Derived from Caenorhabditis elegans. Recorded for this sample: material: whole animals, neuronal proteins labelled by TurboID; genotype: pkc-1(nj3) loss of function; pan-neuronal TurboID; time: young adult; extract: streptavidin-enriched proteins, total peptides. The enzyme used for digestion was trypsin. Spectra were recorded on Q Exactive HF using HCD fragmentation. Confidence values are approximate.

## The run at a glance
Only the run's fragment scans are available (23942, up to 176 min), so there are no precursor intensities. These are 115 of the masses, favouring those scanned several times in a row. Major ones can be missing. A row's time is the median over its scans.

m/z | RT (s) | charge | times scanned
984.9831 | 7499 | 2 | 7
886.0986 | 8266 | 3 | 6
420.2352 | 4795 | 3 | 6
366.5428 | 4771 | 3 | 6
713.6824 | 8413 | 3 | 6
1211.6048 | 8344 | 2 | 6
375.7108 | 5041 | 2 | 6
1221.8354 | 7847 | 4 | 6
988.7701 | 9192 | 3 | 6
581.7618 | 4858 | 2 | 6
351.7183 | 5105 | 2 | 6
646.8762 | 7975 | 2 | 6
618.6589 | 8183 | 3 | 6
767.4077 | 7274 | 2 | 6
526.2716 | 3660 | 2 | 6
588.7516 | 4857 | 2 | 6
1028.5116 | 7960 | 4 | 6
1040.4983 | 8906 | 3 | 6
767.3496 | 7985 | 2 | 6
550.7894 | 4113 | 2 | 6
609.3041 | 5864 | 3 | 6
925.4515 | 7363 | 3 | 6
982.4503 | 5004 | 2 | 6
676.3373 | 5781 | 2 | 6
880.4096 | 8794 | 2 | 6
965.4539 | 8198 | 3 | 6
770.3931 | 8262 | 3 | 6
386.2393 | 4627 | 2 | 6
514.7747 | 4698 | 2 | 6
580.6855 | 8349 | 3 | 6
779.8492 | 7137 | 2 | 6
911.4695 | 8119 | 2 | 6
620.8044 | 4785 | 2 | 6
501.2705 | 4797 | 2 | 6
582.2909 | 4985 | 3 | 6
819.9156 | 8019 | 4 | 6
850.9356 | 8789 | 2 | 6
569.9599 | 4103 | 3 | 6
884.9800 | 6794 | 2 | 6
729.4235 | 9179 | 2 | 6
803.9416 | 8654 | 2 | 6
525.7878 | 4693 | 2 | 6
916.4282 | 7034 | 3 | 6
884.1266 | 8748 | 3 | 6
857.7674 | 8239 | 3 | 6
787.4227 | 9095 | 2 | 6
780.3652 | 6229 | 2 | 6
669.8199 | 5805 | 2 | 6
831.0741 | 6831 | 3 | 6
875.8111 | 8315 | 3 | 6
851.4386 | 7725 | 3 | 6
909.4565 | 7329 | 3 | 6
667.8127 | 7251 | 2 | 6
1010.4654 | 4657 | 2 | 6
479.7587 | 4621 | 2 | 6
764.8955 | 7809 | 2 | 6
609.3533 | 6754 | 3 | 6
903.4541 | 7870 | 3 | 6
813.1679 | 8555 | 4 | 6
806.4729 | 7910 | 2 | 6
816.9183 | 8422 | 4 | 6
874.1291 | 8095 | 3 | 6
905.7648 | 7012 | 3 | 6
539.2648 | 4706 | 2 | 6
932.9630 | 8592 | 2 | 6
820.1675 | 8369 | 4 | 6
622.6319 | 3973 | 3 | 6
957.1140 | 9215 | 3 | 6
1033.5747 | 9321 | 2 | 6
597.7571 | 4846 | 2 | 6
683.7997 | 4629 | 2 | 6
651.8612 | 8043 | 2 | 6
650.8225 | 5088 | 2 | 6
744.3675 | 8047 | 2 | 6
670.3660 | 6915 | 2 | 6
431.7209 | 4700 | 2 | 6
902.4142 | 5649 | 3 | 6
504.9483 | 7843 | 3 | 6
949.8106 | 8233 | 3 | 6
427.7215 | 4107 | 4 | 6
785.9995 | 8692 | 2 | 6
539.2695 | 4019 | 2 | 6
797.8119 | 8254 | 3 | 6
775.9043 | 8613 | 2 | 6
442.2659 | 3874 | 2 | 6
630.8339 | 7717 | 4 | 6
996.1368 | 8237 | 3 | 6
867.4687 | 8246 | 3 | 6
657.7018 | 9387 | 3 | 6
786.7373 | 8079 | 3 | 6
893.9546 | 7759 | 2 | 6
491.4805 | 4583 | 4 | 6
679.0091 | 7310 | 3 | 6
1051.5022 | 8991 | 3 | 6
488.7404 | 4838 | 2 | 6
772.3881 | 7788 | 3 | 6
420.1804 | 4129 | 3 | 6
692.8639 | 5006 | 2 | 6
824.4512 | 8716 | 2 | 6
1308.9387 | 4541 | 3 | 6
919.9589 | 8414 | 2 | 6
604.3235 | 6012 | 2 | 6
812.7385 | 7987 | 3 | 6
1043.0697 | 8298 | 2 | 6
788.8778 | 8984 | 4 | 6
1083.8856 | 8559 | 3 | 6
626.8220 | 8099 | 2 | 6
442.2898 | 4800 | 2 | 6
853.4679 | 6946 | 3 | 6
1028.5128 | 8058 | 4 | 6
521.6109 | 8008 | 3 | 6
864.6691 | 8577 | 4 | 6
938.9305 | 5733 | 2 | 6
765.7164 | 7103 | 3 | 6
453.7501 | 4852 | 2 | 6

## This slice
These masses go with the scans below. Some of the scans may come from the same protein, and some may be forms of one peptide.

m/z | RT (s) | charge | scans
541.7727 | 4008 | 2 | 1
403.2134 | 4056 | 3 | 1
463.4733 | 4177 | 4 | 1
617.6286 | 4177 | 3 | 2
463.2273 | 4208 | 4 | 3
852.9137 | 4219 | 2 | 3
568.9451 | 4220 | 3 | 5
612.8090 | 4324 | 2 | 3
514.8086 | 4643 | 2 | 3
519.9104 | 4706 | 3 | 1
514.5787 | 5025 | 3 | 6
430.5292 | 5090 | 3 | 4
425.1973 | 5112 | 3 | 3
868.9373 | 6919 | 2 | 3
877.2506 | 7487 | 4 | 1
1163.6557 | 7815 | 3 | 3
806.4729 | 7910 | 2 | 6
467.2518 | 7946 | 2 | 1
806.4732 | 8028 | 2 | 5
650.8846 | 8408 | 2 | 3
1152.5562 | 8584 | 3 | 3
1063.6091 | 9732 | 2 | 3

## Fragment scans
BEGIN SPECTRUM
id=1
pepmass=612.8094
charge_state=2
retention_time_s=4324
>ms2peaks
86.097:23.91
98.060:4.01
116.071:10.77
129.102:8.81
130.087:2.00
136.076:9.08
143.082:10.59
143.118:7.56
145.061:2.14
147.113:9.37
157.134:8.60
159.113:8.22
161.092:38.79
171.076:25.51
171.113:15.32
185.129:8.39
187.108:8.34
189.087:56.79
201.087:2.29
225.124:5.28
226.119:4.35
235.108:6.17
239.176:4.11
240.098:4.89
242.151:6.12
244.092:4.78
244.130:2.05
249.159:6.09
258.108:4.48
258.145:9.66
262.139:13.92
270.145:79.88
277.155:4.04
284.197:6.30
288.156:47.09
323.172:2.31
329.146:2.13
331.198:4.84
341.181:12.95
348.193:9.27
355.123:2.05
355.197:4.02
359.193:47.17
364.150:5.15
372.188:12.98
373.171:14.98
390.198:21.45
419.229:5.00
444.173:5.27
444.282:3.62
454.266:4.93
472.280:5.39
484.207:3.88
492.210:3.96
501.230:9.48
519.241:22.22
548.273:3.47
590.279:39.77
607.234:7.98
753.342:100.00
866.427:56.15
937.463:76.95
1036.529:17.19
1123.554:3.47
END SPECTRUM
Peaks accounted for: {"y1 +K": 147.11, "y2 +D": 262.14, "y3 +Q": 390.20, "y4 +E": 519.24, "y5 +A": 590.28, "y6 +Y": 753.34, "y7 +I": 866.43, "y8 +A": 937.46, "y9 +V": 1036.53, "y10 +S": 1123.55, "b2 +TS": 189.09, "b3 +V": 288.16, "b4 +A": 359.19, "b5 +I": 472.28, "y1-H2O": 129.10, "y1-NH3": 130.09, "y2-H2O": 244.13, "y3-H2O": 372.19, "y3-NH3": 373.17, "y4-H2O": 501.23, "b2-H2O": 171.08, "b3-H2O": 270.15, "b4-H2O": 341.18, "b5-H2O": 454.27, "a2": 161.09, "a4": 331.20, "a5": 444.28, "int. VA-CO": 143.12, "int. AI-CO": 157.13, "int. SV-CO": 159.11, "int. VA": 171.11, "int. AI": 185.13, "int. SV": 187.11, "int. AE": 201.09, "int. YA": 235.11, "int. EQ-H2O": 240.10, "int. QD": 244.09, "int. IY-CO": 249.16, "int. EQ": 258.11, "int. SVA": 258.15, "int. IY": 277.16, "int. VAI": 284.20, "int. AEQ": 329.15, "int. AIY": 348.19, "int. YAE": 364.15, "int. AIYA": 419.23, "int. AEQD": 444.17, "int. YAEQ": 492.21, "Imm-L/I": 86.10, "Imm-Y": 136.08}
Candidate: TSVAIYAEQDK
Confidence: 99%
Source protein: Pyruvate carboxylase 1 (pyc-1, O17732)

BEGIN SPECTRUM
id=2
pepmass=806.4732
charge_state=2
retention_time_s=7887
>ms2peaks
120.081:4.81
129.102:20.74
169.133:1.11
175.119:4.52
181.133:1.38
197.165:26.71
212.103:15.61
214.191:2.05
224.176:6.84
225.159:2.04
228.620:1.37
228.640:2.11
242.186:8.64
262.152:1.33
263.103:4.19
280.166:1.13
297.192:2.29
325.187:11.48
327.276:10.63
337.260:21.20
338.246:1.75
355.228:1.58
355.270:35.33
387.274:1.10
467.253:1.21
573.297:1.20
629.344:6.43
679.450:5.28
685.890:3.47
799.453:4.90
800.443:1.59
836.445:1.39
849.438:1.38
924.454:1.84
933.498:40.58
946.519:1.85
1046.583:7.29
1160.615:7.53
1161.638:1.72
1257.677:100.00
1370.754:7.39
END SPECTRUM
Peaks accounted for: {"y1 +R": 175.12, "y6": 836.45, "y7 +P": 933.50, "y7++": 467.25, "y8 +I": 1046.58, "y9 +N": 1160.62, "y10 +P": 1257.68, "y10++": 629.34, "y11 +I": 1370.75, "y11++": 685.89, "b2 +KL": 242.19, "b3 +I": 355.27, "b6 +PNI": 679.45, "b2-H2O": 224.18, "b2-NH3": 225.16, "b3-H2O": 337.26, "b3-NH3": 338.25, "a2": 214.19, "a3": 327.28, "int. PN": 212.10, "int. IPN": 325.19, "Imm-F": 120.08}
Candidate: KLIPNIPFQC[Carbamidomethyl]LLR
Confidence: 99%
Source protein: Pyruvate carboxylase 1 (pyc-1, O17732)

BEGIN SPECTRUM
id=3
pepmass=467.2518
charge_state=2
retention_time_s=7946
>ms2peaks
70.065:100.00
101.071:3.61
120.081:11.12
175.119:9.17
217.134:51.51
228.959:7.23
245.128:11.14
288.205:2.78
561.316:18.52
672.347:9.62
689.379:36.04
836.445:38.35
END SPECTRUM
Peaks accounted for: {"y1 +R": 175.12, "y2 +L": 288.21, "y4 +C[Carbamidomethyl]L": 561.32, "y5 +Q": 689.38, "y6 +F": 836.45, "b2 +PF": 245.13, "y5-NH3": 672.35, "a2": 217.13, "Imm-P": 70.07, "Imm-Q": 101.07, "Imm-F": 120.08}
Candidate: PFQC[Carbamidomethyl]LLR
Confidence: 99%
Source protein: Pyruvate carboxylase 1 (pyc-1, O17732)

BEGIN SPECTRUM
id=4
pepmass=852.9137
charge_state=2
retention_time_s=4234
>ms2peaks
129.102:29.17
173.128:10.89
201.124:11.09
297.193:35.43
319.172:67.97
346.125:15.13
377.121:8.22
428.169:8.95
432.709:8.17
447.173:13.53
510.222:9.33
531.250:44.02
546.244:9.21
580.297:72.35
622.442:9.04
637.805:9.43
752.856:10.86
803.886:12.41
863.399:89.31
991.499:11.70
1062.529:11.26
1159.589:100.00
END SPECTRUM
Peaks accounted for: {"y3 +SGR": 319.17, "y5 +PD": 531.25, "y8 +GFQ": 863.40, "y9 +K": 991.50, "y10 +A": 1062.53, "y11 +P": 1159.59, "y11++": 580.30, "y12++ +D": 637.81, "y14++ +TE": 752.86, "b2 +VT": 201.12, "b5 +TED": 546.24, "a2": 173.13, "int. PAK": 297.19, "int. TED": 346.13, "int. TTED": 447.17}
Candidate: VTTEDPAKGFQPDSGR
Confidence: 99%
Source protein: Pyruvate carboxylase 1 (pyc-1, O17732)

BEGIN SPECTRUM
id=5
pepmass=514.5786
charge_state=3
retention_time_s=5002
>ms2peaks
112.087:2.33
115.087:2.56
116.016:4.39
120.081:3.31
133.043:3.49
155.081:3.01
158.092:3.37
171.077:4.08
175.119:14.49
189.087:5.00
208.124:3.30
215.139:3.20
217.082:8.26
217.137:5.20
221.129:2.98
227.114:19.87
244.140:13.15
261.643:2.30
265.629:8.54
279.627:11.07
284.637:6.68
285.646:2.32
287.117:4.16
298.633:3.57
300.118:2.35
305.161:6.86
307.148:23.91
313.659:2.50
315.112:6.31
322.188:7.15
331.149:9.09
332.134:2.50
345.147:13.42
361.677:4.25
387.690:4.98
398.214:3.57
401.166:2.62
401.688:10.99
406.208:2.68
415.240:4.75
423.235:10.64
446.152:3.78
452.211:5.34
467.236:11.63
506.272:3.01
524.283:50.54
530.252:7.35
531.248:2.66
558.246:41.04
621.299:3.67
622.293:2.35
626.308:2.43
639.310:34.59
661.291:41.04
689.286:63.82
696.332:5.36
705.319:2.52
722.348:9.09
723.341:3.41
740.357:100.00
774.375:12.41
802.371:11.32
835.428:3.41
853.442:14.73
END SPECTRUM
Peaks accounted for: {"y1 +R": 175.12, "y2 +F": 322.19, "y3 +T": 423.24, "y4 +T": 524.28, "y5 +D": 639.31, "y6 +T": 740.36, "y7 +I": 853.44, "b2 +SR": 244.14, "b4 +PG": 398.21, "b5 +C[Carbamidomethyl]": 558.25, "b5++": 279.63, "b6 +M": 689.29, "b6++": 345.15, "b7 +I": 802.37, "b7++": 401.69, "b8++ +T": 452.21, "y1-NH3": 158.09, "y2-NH3": 305.16, "y3-NH3": 406.21, "y4-H2O": 506.27, "y5-H2O": 621.30, "y6-H2O": 722.35, "y6-H2O++": 361.68, "y7-H2O": 835.43, "b2-NH3": 227.11, "a5": 530.25, "a6": 661.29, "a7": 774.38, "int. PG": 155.08, "int. TD-CO": 189.09, "int. IT": 215.14, "int. TD": 217.08, "int. PGC[Carbamidomethyl]": 315.11, "int. PGC[Carbamidomethyl]M": 446.15, "Imm-R-NH3": 112.09, "Imm-F": 120.08, "Imm-C(cam)": 133.04}
Candidate: SRPGC[Carbamidomethyl]MITDTTFR
Confidence: 99%
Source protein: Pyruvate carboxylase 1 (pyc-1, O17732)

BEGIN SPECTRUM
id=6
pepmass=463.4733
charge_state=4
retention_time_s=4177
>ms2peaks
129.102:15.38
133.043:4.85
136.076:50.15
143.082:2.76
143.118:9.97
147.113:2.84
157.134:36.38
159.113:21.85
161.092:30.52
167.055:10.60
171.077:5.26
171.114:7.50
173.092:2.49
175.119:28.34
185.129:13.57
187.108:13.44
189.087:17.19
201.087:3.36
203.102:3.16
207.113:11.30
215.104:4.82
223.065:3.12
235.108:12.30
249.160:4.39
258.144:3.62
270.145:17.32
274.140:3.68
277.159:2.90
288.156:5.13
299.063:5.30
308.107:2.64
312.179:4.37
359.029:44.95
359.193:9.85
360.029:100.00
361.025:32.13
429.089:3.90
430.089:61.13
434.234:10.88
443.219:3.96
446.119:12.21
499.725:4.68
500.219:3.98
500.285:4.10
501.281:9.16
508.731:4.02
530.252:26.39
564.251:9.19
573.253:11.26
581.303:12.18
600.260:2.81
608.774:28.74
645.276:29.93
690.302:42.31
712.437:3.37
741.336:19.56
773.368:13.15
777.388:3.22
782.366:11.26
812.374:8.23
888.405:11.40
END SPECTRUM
Against scan 1, the neutral mass is about 626.26 Da heavier. Shared peaks include scan 1's b2, b3 and b4. Shifted by that mass: that scan's y1 to 773.37 (y6 here), y2 to 888.41 (y7 here).
Peaks accounted for: {"y1 +R": 175.12, "y2 +H": 312.18, "y3 +M": 443.22, "y4 +S": 530.25, "y5 +N[Deamidated]": 645.28, "y6 +K": 773.37, "y7 +D": 888.41, "y8++ +Q": 508.73, "y9++ +E": 573.25, "y10++ +A": 608.77, "y11++ +Y": 690.30, "y13++ +AI": 782.37, "b2 +TS": 189.09, "b3 +V": 288.16, "b4 +A": 359.19, "y8-H2O++": 499.73, "y8-NH3++": 500.22, "y9-H2O++": 564.25, "y10-NH3++": 600.26, "b2-H2O": 171.08, "b3-H2O": 270.15, "a2": 161.09, "int. VA-CO": 143.12, "int. AI-CO": 157.13, "int. SV-CO": 159.11, "int. VA": 171.11, "int. AE-CO": 173.09, "int. AI": 185.13, "int. SV": 187.11, "int. AE": 201.09, "int. YA-CO": 207.11, "int. YA": 235.11, "int. SVA": 258.14, "Imm-Y": 136.08}
Candidate: TSVAIYAEQDKN[Deamidated]SMHR
Confidence: 99%
Source protein: Pyruvate carboxylase 1 (pyc-1, O17732)

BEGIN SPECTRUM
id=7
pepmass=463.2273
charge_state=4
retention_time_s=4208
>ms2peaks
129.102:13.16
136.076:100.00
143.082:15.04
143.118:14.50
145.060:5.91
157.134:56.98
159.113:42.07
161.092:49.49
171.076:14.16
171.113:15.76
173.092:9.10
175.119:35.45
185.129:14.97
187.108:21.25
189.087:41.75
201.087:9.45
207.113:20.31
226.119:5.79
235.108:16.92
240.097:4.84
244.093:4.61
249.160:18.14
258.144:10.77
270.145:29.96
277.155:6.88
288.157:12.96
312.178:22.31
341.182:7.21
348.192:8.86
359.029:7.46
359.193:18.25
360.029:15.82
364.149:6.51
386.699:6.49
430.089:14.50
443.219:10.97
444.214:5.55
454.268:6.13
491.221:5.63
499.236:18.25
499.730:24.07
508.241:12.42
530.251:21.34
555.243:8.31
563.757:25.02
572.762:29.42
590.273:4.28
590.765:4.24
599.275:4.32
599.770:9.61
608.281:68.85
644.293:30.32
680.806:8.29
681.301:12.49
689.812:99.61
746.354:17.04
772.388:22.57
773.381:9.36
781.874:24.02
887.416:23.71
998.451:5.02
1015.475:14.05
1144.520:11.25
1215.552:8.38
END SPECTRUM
Against scan 6, this peptide measures about 0.98 Da lighter. Recurring here: scan 6's b2, b3, b4, y1, y2, y3 and y4. Shifted by that mass, divided by the ion's charge: that scan's y5 to 644.29, y6 to 772.39, y7 to 887.42, y8++ to 508.24, y9++ to 572.76.
Peaks accounted for: {"y1 +R": 175.12, "y2 +H": 312.18, "y3 +M": 443.22, "y4 +S": 530.25, "y5 +N": 644.29, "y6 +K": 772.39, "y6++": 386.70, "y7 +D": 887.42, "y7++": 444.21, "y8 +Q": 1015.48, "y8++": 508.24, "y9 +E": 1144.52, "y9++": 572.76, "y10 +A": 1215.55, "y10++": 608.28, "y11++ +Y": 689.81, "y12++ +I": 746.35, "y13++ +A": 781.87, "b2 +TS": 189.09, "b3 +V": 288.16, "b4 +A": 359.19, "y8-NH3": 998.45, "y8-H2O++": 499.24, "y8-NH3++": 499.73, "y9-H2O++": 563.76, "y10-H2O++": 599.28, "y10-NH3++": 599.77, "y11-H2O++": 680.81, "y11-NH3++": 681.30, "b2-H2O": 171.08, "b3-H2O": 270.15, "b4-H2O": 341.18, "b5-H2O": 454.27, "a2": 161.09, "int. VA-CO": 143.12, "int. AI-CO": 157.13, "int. SV-CO": 159.11, "int. VA": 171.11, "int. AE-CO": 173.09, "int. AI": 185.13, "int. SV": 187.11, "int. AE": 201.09, "int. YA-CO": 207.11, "int. YA": 235.11, "int. QD": 244.09, "int. IY-CO": 249.16, "int. SVA": 258.14, "int. IY": 277.16, "int. AIY": 348.19, "int. YAE": 364.15, "Imm-Y": 136.08}
Candidate: TSVAIYAEQDKNSMHR
Confidence: 99%
Source protein: Pyruvate carboxylase 1 (pyc-1, O17732)

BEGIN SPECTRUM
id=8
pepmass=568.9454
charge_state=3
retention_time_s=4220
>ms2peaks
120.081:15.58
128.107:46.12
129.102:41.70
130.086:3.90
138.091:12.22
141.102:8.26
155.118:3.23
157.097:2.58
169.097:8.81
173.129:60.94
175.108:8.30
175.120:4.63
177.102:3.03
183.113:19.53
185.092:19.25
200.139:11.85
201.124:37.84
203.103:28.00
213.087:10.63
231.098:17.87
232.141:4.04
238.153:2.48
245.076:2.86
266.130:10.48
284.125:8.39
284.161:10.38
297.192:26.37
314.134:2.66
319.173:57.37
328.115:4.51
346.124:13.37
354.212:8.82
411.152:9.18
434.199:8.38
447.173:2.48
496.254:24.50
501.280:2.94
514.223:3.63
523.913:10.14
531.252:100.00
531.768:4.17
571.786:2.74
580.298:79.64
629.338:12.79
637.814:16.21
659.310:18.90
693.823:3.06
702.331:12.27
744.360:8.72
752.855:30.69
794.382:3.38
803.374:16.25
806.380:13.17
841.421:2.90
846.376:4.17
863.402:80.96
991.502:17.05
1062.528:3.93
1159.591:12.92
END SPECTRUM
Same neutral mass as scan 4, in a different charge state and at about the same time. Shared peaks include that scan's y5, y8, y9, y10, y11, y11++, y12++ and y14++.
Peaks accounted for: {"y1 +R": 175.12, "y2 +G": 232.14, "y3 +S": 319.17, "y4 +D": 434.20, "y5 +P": 531.25, "y5++": 266.13, "y6 +Q": 659.31, "y7 +F": 806.38, "y8 +G": 863.40, "y9 +K": 991.50, "y9++": 496.25, "y10 +A": 1062.53, "y10++": 531.77, "y11 +P": 1159.59, "y11++": 580.30, "y12++ +D": 637.81, "y13++ +E": 702.33, "y14++ +T": 752.86, "y15++ +T": 803.37, "b2 +VT": 201.12, "b13++": 693.82, "y5-NH3": 514.22, "y8-NH3": 846.38, "y11-NH3++": 571.79, "y15-H2O++": 794.38, "b2-H2O": 183.11, "b3-H2O": 284.16, "a2": 173.13, "int. PA-CO": 141.10, "int. PA": 169.10, "int. TT-CO": 175.11, "int. DP-CO": 185.09, "int. AK": 200.14, "int. TT": 203.10, "int. DP": 213.09, "int. TE": 231.10, "int. ED": 245.08, "int. DPA": 284.13, "int. PAK": 297.19, "int. TED-H2O": 328.12, "int. TED": 346.12, "int. PAKG": 354.21, "int. TTED": 447.17, "int. PAKGF": 501.28, "int. PAKGFQ": 629.34, "Imm-F": 120.08}
Candidate: VTTEDPAKGFQPDSGR
Confidence: 99%
Source protein: Pyruvate carboxylase 1 (pyc-1, O17732)

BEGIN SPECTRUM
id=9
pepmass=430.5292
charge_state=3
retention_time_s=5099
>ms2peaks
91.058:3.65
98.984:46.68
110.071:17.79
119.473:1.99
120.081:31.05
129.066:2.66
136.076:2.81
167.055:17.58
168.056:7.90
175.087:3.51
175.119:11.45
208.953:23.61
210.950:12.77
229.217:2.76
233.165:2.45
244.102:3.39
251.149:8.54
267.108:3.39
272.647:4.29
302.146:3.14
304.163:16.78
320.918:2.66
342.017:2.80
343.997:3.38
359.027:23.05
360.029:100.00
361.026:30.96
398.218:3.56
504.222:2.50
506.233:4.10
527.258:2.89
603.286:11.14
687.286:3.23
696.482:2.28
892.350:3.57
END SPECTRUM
Peaks accounted for: {"y1 +R": 175.12, "y2 +E": 304.16, "y3 +W[Oxidation]": 506.23, "y4 +P": 603.29, "y4++": 302.15, "y6 +EC[Carbamidomethyl]": 892.35, "b3 +FLH": 398.22, "b4 +E": 527.26, "b5 +C[Carbamidomethyl]": 687.29, "a2": 233.17, "Imm-H": 110.07, "Imm-F": 120.08}
Candidate: FLHEC[Carbamidomethyl]PW[Oxidation]ER
Confidence: 75%
Source protein: Pyruvate carboxylase 1 (pyc-1, O17732), if the peptide is right

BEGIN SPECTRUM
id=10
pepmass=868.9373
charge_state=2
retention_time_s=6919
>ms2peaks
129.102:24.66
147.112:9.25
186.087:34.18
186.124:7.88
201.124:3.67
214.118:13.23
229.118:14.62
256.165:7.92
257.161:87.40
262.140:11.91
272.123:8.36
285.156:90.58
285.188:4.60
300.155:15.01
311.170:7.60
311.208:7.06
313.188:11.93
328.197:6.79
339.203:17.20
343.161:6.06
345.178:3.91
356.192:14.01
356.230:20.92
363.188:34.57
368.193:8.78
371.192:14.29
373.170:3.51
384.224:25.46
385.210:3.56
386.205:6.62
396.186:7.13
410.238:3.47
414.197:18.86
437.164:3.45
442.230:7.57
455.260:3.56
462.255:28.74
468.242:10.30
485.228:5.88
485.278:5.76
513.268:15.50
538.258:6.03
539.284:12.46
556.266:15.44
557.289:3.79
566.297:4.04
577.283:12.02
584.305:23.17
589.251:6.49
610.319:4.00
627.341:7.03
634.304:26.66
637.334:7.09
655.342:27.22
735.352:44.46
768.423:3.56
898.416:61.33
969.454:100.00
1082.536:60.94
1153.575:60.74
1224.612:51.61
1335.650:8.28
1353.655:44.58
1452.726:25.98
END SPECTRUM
Peaks accounted for: {"y1 +K": 147.11, "y2 +D": 262.14, "y3 +T": 363.19, "y4 +V": 462.26, "y5 +D": 577.28, "y6 +G": 634.30, "y7 +T": 735.35, "y8 +Y": 898.42, "y9 +A": 969.45, "y9++": 485.23, "y10 +I": 1082.54, "y11 +A": 1153.58, "y12 +A": 1224.61, "y13 +E": 1353.66, "y14 +V": 1452.73, "b3 +AGG": 186.09, "b4 +V": 285.16, "b5 +V": 384.22, "b6 +E": 513.27, "b7 +A": 584.31, "b8 +A": 655.34, "b9 +I": 768.42, "y1-H2O": 129.10, "y3-H2O": 345.18, "y13-H2O": 1335.65, "b7-H2O": 566.30, "b8-H2O": 637.33, "a4": 257.16, "a5": 356.23, "int. VT": 201.12, "int. GGV": 214.12, "int. VE": 229.12, "int. GVV": 256.17, "int. EAA": 272.12, "int. VEA": 300.16, "int. GGVV": 313.19, "int. VEAA": 371.19, "int. TGDV": 373.17, "int. GVVE": 385.21, "int. YTGD": 437.16}
Candidate: AGGVVEAAIAYTGDVTDK
Confidence: 99%
Source protein: Pyruvate carboxylase 1 (pyc-1, O17732)

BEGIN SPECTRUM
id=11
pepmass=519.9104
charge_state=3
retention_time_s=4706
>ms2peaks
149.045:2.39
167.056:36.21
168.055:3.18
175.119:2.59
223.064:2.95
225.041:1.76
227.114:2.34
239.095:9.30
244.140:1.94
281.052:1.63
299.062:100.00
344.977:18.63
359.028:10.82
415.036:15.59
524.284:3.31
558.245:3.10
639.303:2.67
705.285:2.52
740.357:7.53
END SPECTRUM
Against scan 5, this peptide measures about 16.00 Da heavier. Shared peaks include scan 5's b2, b5, y1, y4, y5 and y6. Shifted by that mass: that scan's b6 to 705.29.
Peaks accounted for: {"y1 +R": 175.12, "y4 +TTF": 524.28, "y5 +D": 639.30, "y6 +T": 740.36, "b2 +SR": 244.14, "b5 +PGC[Carbamidomethyl]": 558.25, "b6 +M[Oxidation]": 705.29, "b2-NH3": 227.11}
Candidate: SRPGC[Carbamidomethyl]M[Oxidation]ITDTTFR
Confidence: 90%
Source protein: Pyruvate carboxylase 1 (pyc-1, O17732)

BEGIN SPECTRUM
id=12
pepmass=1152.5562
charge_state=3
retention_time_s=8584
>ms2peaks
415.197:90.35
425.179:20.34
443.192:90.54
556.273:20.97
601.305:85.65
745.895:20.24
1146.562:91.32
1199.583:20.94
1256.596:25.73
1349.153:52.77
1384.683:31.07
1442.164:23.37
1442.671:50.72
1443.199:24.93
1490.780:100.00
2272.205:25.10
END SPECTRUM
Peaks accounted for: {"y5": 601.31, "y12": 1490.78, "y12++": 745.90, "y22++": 1349.15, "y23++ +A": 1384.68, "y24++ +D": 1442.16, "b4-NH3": 443.19, "b5-NH3": 556.27, "parent-H2O+++": 1146.56, "y24++ isotope": 1442.67}
Candidate: QPSFLDASVDTYFIDEHPELFQFKPSQNR
Confidence: 60%
Source protein: Pyruvate carboxylase 1 (pyc-1, O17732), if the peptide is right

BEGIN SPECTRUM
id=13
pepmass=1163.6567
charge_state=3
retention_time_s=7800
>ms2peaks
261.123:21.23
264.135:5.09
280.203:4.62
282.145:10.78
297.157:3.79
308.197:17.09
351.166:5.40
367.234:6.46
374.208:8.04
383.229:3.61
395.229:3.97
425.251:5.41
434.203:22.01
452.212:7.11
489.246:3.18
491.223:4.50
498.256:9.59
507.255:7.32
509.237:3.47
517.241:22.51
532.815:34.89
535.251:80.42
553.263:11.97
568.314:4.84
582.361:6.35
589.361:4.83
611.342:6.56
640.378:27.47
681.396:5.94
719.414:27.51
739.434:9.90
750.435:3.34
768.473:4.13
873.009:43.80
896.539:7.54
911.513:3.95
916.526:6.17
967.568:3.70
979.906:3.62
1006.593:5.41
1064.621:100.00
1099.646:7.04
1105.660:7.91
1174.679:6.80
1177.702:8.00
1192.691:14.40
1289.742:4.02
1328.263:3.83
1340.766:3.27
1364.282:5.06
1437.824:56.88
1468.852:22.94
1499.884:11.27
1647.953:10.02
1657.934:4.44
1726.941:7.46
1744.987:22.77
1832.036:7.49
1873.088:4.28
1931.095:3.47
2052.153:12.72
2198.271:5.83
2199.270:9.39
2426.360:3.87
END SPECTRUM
Peaks accounted for: {"y6": 640.38, "y7 +K": 768.47, "y9 +GA": 896.54, "y10 +A": 967.57, "y11 +P": 1064.62, "y11++": 532.82, "y12 +I": 1177.70, "y12++": 589.36, "y13 +Y": 1340.77, "y14 +P": 1437.82, "y14++": 719.41, "y16 +PI": 1647.95, "y17++ +P": 873.01, "y18 +S": 1832.04, "y18++": 916.53, "y19 +V": 1931.10, "y22 +PAV": 2198.27, "y22++": 1099.65, "y26++": 1328.26, "y29++ +PLA": 1468.85, "b4": 351.17, "b5 +T": 452.21, "b6 +T": 553.26, "b21": 2052.15, "y20-H2O++": 1006.59, "b5-H2O": 434.20, "b6-H2O": 535.25, "b18-H2O": 1726.94, "parent++": 1744.99, "int. PY": 261.12, "int. SPP-H2O": 264.14, "int. SPP": 282.15, "int. PAGA": 297.16, "int. PPI": 308.20, "int. PAVV": 367.23, "int. IPY": 374.21, "int. TPLA": 383.23, "int. SPPI": 395.23, "int. PAGAK": 425.25, "int. PLATD": 498.26, "int. PPIPY": 568.31, "int. PLATDL": 611.34, "int. PPIPYI": 681.40, "y22 isotope": 2199.27}
Candidate: VN[Ammonia-loss]GPTTPLATDLKPAVVSPPIPYIPAGAKPPTGLR
Confidence: 70%
Source protein: Pyruvate carboxylase 1 (pyc-1, O17732), if the peptide is right

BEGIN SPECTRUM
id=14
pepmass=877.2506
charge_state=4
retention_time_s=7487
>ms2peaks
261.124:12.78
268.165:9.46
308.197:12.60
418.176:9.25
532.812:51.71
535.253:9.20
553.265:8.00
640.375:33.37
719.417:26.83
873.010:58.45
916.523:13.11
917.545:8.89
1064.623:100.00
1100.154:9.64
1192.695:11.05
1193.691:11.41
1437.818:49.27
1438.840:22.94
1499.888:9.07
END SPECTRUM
Peaks accounted for: {"y6": 640.38, "y11": 1064.62, "y11++": 532.81, "y14 +PYI": 1437.82, "y14++": 719.42, "y17++ +PPI": 873.01, "y18++ +S": 916.52, "b6-NH3": 553.27, "int. PY": 261.12, "int. PAV": 268.17, "int. PPI": 308.20}
Candidate: VNGPTTPLATDLKPAVVSPPIPYIPAGAKPPTGLR
Confidence: 60%
Source protein: Pyruvate carboxylase 1 (pyc-1, O17732), if the peptide is right

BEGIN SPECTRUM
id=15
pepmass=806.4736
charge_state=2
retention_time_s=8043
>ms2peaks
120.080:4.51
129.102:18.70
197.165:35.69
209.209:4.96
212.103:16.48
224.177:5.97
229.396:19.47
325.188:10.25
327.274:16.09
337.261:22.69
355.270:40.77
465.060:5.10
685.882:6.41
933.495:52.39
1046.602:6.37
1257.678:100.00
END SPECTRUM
The same precursor as scan 2, but 3 min later. Recurring here: scan 2's b3, y7, y10 and y11++.
Peaks accounted for: {"y7": 933.50, "y10 +PNI": 1257.68, "y11++ +I": 685.88, "b3 +KLI": 355.27, "b2-H2O": 224.18, "b3-H2O": 337.26, "a3": 327.27, "int. PN": 212.10, "int. IPN": 325.19, "Imm-F": 120.08}
Candidate: KLIPNIPFQC[Carbamidomethyl]LLR
Confidence: 90%
Source protein: Pyruvate carboxylase 1 (pyc-1, O17732)

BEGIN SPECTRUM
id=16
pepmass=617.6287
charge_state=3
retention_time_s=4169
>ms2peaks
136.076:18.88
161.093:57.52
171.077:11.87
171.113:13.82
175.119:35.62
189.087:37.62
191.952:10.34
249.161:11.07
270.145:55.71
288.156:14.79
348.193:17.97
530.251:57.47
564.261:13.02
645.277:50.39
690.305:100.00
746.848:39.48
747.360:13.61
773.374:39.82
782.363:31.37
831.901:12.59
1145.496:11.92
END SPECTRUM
Same neutral mass as scan 6, at another charge and at about the same time. The peaks in common include that scan's b2, b3, y1, y4, y5, y6, y11++ and y13++.
Peaks accounted for: {"y1 +R": 175.12, "y4 +SMH": 530.25, "y5 +N[Deamidated]": 645.28, "y6 +K": 773.37, "y9 +EQD": 1145.50, "y11++ +YA": 690.31, "y12++ +I": 746.85, "y13++ +A": 782.36, "y14++ +V": 831.90, "b2 +TS": 189.09, "b3 +V": 288.16, "b2-H2O": 171.08, "b3-H2O": 270.15, "a2": 161.09, "int. VA": 171.11, "int. AIY": 348.19, "Imm-Y": 136.08}
Candidate: TSVAIYAEQDKN[Deamidated]SMHR
Confidence: 99%
Source protein: Pyruvate carboxylase 1 (pyc-1, O17732)

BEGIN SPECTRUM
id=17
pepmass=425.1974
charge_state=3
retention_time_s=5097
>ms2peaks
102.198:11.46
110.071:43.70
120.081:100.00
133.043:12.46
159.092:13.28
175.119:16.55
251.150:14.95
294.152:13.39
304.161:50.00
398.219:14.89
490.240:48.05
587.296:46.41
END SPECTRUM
Peaks accounted for: {"y1 +R": 175.12, "y2 +E": 304.16, "y3 +W": 490.24, "y4 +P": 587.30, "y4++": 294.15, "b3 +FLH": 398.22, "int. LH": 251.15, "Imm-H": 110.07, "Imm-F": 120.08, "Imm-C(cam)": 133.04, "Imm-W": 159.09}
Candidate: FLHEC[Carbamidomethyl]PWER
Confidence: 99%
Source protein: Pyruvate carboxylase 1 (pyc-1, O17732)

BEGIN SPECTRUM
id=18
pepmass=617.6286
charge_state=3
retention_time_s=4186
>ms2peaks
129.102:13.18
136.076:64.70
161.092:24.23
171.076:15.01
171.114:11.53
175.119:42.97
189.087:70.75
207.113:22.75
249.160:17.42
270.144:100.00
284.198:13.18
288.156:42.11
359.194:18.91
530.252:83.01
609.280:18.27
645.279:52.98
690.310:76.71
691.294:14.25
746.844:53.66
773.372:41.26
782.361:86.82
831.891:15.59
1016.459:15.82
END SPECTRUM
Same neutral mass as scan 6, at another charge and at about the same time. Shared peaks include scan 6's b3, b4, y1, y4, y5, y6, y11++ and y13++.
Peaks accounted for: {"y1 +R": 175.12, "y4 +SMH": 530.25, "y5 +N[Deamidated]": 645.28, "y6 +K": 773.37, "y8 +QD": 1016.46, "y11++ +YAE": 690.31, "y12++ +I": 746.84, "y13++ +A": 782.36, "y14++ +V": 831.89, "b2 +TS": 189.09, "b3 +V": 288.16, "b4 +A": 359.19, "b2-H2O": 171.08, "b3-H2O": 270.14, "a2": 161.09, "int. VA": 171.11, "int. VAI": 284.20, "Imm-Y": 136.08}
Candidate: TSVAIYAEQDKN[Deamidated]SMHR
Confidence: 99%
Source protein: Pyruvate carboxylase 1 (pyc-1, O17732)

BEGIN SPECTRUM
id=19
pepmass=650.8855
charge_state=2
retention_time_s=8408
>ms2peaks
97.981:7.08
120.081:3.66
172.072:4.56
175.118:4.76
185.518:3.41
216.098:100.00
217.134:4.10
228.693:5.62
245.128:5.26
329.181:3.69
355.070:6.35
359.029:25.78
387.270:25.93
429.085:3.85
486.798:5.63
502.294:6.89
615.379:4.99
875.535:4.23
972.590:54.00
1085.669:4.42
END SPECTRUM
Peaks accounted for: {"y1 +R": 175.12, "y3 +VL": 387.27, "y4 +N[Deamidated]": 502.29, "y5 +L": 615.38, "y7 +FL": 875.54, "y8 +P": 972.59, "y8++": 486.80, "y9 +I": 1085.67, "b2 +TN": 216.10, "b3 +I": 329.18, "int. PF-CO": 217.13, "int. PF": 245.13, "Imm-F": 120.08}
Candidate: TNIPFLLN[Deamidated]VLR
Confidence: 99%
Source protein: Pyruvate carboxylase 1 (pyc-1, O17732)

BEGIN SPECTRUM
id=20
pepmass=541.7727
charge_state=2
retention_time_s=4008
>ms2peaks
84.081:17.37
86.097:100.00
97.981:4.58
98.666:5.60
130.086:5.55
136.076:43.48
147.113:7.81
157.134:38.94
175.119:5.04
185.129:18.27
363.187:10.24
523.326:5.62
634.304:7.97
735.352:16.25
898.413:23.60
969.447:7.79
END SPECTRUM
Relative to scan 10, the neutral mass is about 654.33 Da lighter. Recurring here: scan 10's y1, y3, y6, y7, y8 and y9.
Peaks accounted for: {"y1 +K": 147.11, "y3 +TD": 363.19, "y6 +GDV": 634.30, "y7 +T": 735.35, "y8 +Y": 898.41, "y9 +A": 969.45, "b2 +IA": 185.13, "y1-NH3": 130.09, "a2": 157.13, "Imm-K-NH3": 84.08, "Imm-L/I": 86.10, "Imm-Y": 136.08}
Candidate: IAYTGDVTDK
Confidence: 99%
Source protein: Pyruvate carboxylase 1 (pyc-1, O17732)

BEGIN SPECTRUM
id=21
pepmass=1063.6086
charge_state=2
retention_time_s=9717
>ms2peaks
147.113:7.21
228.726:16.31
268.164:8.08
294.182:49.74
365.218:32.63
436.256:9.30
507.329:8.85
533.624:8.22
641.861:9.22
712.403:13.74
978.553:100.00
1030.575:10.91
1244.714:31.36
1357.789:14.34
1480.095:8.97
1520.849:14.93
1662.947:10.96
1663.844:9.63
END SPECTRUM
Peaks accounted for: {"y1 +K": 147.11, "y9": 1030.58, "y11 +TI": 1244.71, "y12 +L": 1357.79, "y13 +Y": 1520.85, "y15 +AA": 1662.95, "y18++ +PPV": 978.55, "b3 +GLP": 268.16, "b4 +P": 365.22, "int. PPV": 294.18, "int. PPVAA": 436.26}
Candidate: GLPPVAAYLTIDQIIETALK
Confidence: 90%
Source protein: Pyruvate carboxylase 1 (pyc-1, O17732)

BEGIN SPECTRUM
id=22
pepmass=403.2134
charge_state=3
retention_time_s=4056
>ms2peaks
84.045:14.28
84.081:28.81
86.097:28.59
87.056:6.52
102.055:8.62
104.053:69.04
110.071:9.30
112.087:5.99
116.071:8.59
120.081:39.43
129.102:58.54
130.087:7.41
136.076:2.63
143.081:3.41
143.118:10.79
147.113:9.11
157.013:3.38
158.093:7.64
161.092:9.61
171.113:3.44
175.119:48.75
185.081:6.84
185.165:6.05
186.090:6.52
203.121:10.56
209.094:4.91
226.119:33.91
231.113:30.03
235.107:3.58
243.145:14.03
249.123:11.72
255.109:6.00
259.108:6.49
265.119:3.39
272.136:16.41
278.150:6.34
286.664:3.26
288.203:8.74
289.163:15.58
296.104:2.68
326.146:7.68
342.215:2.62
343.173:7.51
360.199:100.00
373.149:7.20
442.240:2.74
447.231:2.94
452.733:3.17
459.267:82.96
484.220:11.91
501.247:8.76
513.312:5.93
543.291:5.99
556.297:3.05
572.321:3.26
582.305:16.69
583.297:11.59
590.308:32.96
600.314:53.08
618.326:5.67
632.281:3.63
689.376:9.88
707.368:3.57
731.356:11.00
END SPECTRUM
Peaks accounted for: {"y1 +R": 175.12, "y2 +N": 289.16, "y3 +A": 360.20, "y4 +V": 459.27, "y5 +M": 590.31, "y6 +V": 689.38, "b5": 618.33, "y1-NH3": 158.09, "y2-NH3": 272.14, "y3-NH3": 343.17, "y4-NH3": 442.24, "b2-H2O": 259.11, "b3-H2O": 373.15, "b4-H2O": 501.25, "b5-H2O": 600.31, "b6-H2O": 731.36, "a1": 102.06, "a2": 249.12, "int. VA-CO": 143.12, "int. VA": 171.11, "int. NK": 243.15, "int. NKV": 342.22, "Imm-E-H2O": 84.05, "Imm-K-NH3": 84.08, "Imm-N": 87.06, "Imm-M": 104.05, "Imm-R-NH3": 112.09, "Imm-F": 120.08}
Candidate: EFNKVMVANR
Confidence: 99%
Source protein: Pyruvate carboxylase 1 (pyc-1, O17732)

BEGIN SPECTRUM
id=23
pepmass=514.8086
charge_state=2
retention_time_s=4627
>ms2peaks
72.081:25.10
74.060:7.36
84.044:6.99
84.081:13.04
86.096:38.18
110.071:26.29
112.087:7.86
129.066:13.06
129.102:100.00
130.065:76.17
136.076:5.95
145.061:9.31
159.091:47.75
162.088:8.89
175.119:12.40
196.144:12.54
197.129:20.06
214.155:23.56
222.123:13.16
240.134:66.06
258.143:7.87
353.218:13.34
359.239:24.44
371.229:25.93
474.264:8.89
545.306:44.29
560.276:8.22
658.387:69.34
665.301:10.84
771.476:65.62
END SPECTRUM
Peaks accounted for: {"y1 +R": 175.12, "y3 +AL": 359.24, "y4 +D": 474.26, "y5 +A": 545.31, "y6 +L": 658.39, "y7 +I": 771.48, "b2 +EK": 258.14, "b3 +I": 371.23, "b2-H2O": 240.13, "b3-H2O": 353.22, "Imm-E-H2O": 84.04, "Imm-K-NH3": 84.08, "Imm-L/I": 86.10, "Imm-R-NH3": 112.09}
Candidate: EKILADALR
Confidence: 99%
Source protein: Pyruvate carboxylase 1 (pyc-1, O17732)

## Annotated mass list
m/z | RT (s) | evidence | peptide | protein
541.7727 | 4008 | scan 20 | IAYTGDVTDK | pyc-1
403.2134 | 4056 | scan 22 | EFNKVMVANR | pyc-1
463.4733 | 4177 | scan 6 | TSVAIYAEQDKN[Deamidated]SMHR | pyc-1
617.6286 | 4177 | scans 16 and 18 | TSVAIYAEQDKN[Deamidated]SMHR | pyc-1
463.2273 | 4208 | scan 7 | TSVAIYAEQDKNSMHR | pyc-1
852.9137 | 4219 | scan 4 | VTTEDPAKGFQPDSGR | pyc-1
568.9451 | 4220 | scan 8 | VTTEDPAKGFQPDSGR | pyc-1
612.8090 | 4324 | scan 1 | TSVAIYAEQDK | pyc-1
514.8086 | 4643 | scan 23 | EKILADALR | pyc-1
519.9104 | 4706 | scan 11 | SRPGC[Carbamidomethyl]M[Oxidation]ITDTTFR | pyc-1
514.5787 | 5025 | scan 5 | SRPGC[Carbamidomethyl]MITDTTFR | pyc-1
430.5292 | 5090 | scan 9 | FLHEC[Carbamidomethyl]PW[Oxidation]ER (uncertain) | pyc-1, if the peptide is right
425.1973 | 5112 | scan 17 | FLHEC[Carbamidomethyl]PWER | pyc-1
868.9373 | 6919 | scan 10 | AGGVVEAAIAYTGDVTDK | pyc-1
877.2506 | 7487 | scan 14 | VNGPTTPLATDLKPAVVSPPIPYIPAGAKPPTGLR (uncertain) | pyc-1, if the peptide is right
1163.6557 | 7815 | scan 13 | VN[Ammonia-loss]GPTTPLATDLKPAVVSPPIPYIPAGAKPPTGLR (uncertain) | pyc-1, if the peptide is right
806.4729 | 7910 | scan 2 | KLIPNIPFQC[Carbamidomethyl]LLR | pyc-1
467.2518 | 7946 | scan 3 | PFQC[Carbamidomethyl]LLR | pyc-1
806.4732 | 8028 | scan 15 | KLIPNIPFQC[Carbamidomethyl]LLR | pyc-1
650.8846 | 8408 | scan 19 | TNIPFLLN[Deamidated]VLR | pyc-1
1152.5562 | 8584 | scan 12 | QPSFLDASVDTYFIDEHPELFQFKPSQNR (uncertain) | pyc-1, if the peptide is right
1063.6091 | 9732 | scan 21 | GLPPVAAYLTIDQIIETALK | pyc-1

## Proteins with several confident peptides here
- Scans 1, 2, 3, 4, 5, 6, 7, 8, 10, 11, 15, 16, 17, 18, 19, 20, 21, 22 and 23: 13 peptides of Pyruvate carboxylase 1 (pyc-1, O17732). These scans cover residues 31-40, 57-72, 84-103, 284-292, 373-388, 452-462, 555-567, 614-622, 628-640 and 692-709 of its 1175 residues. Scans 9, 12, 13 and 14 may belong here too.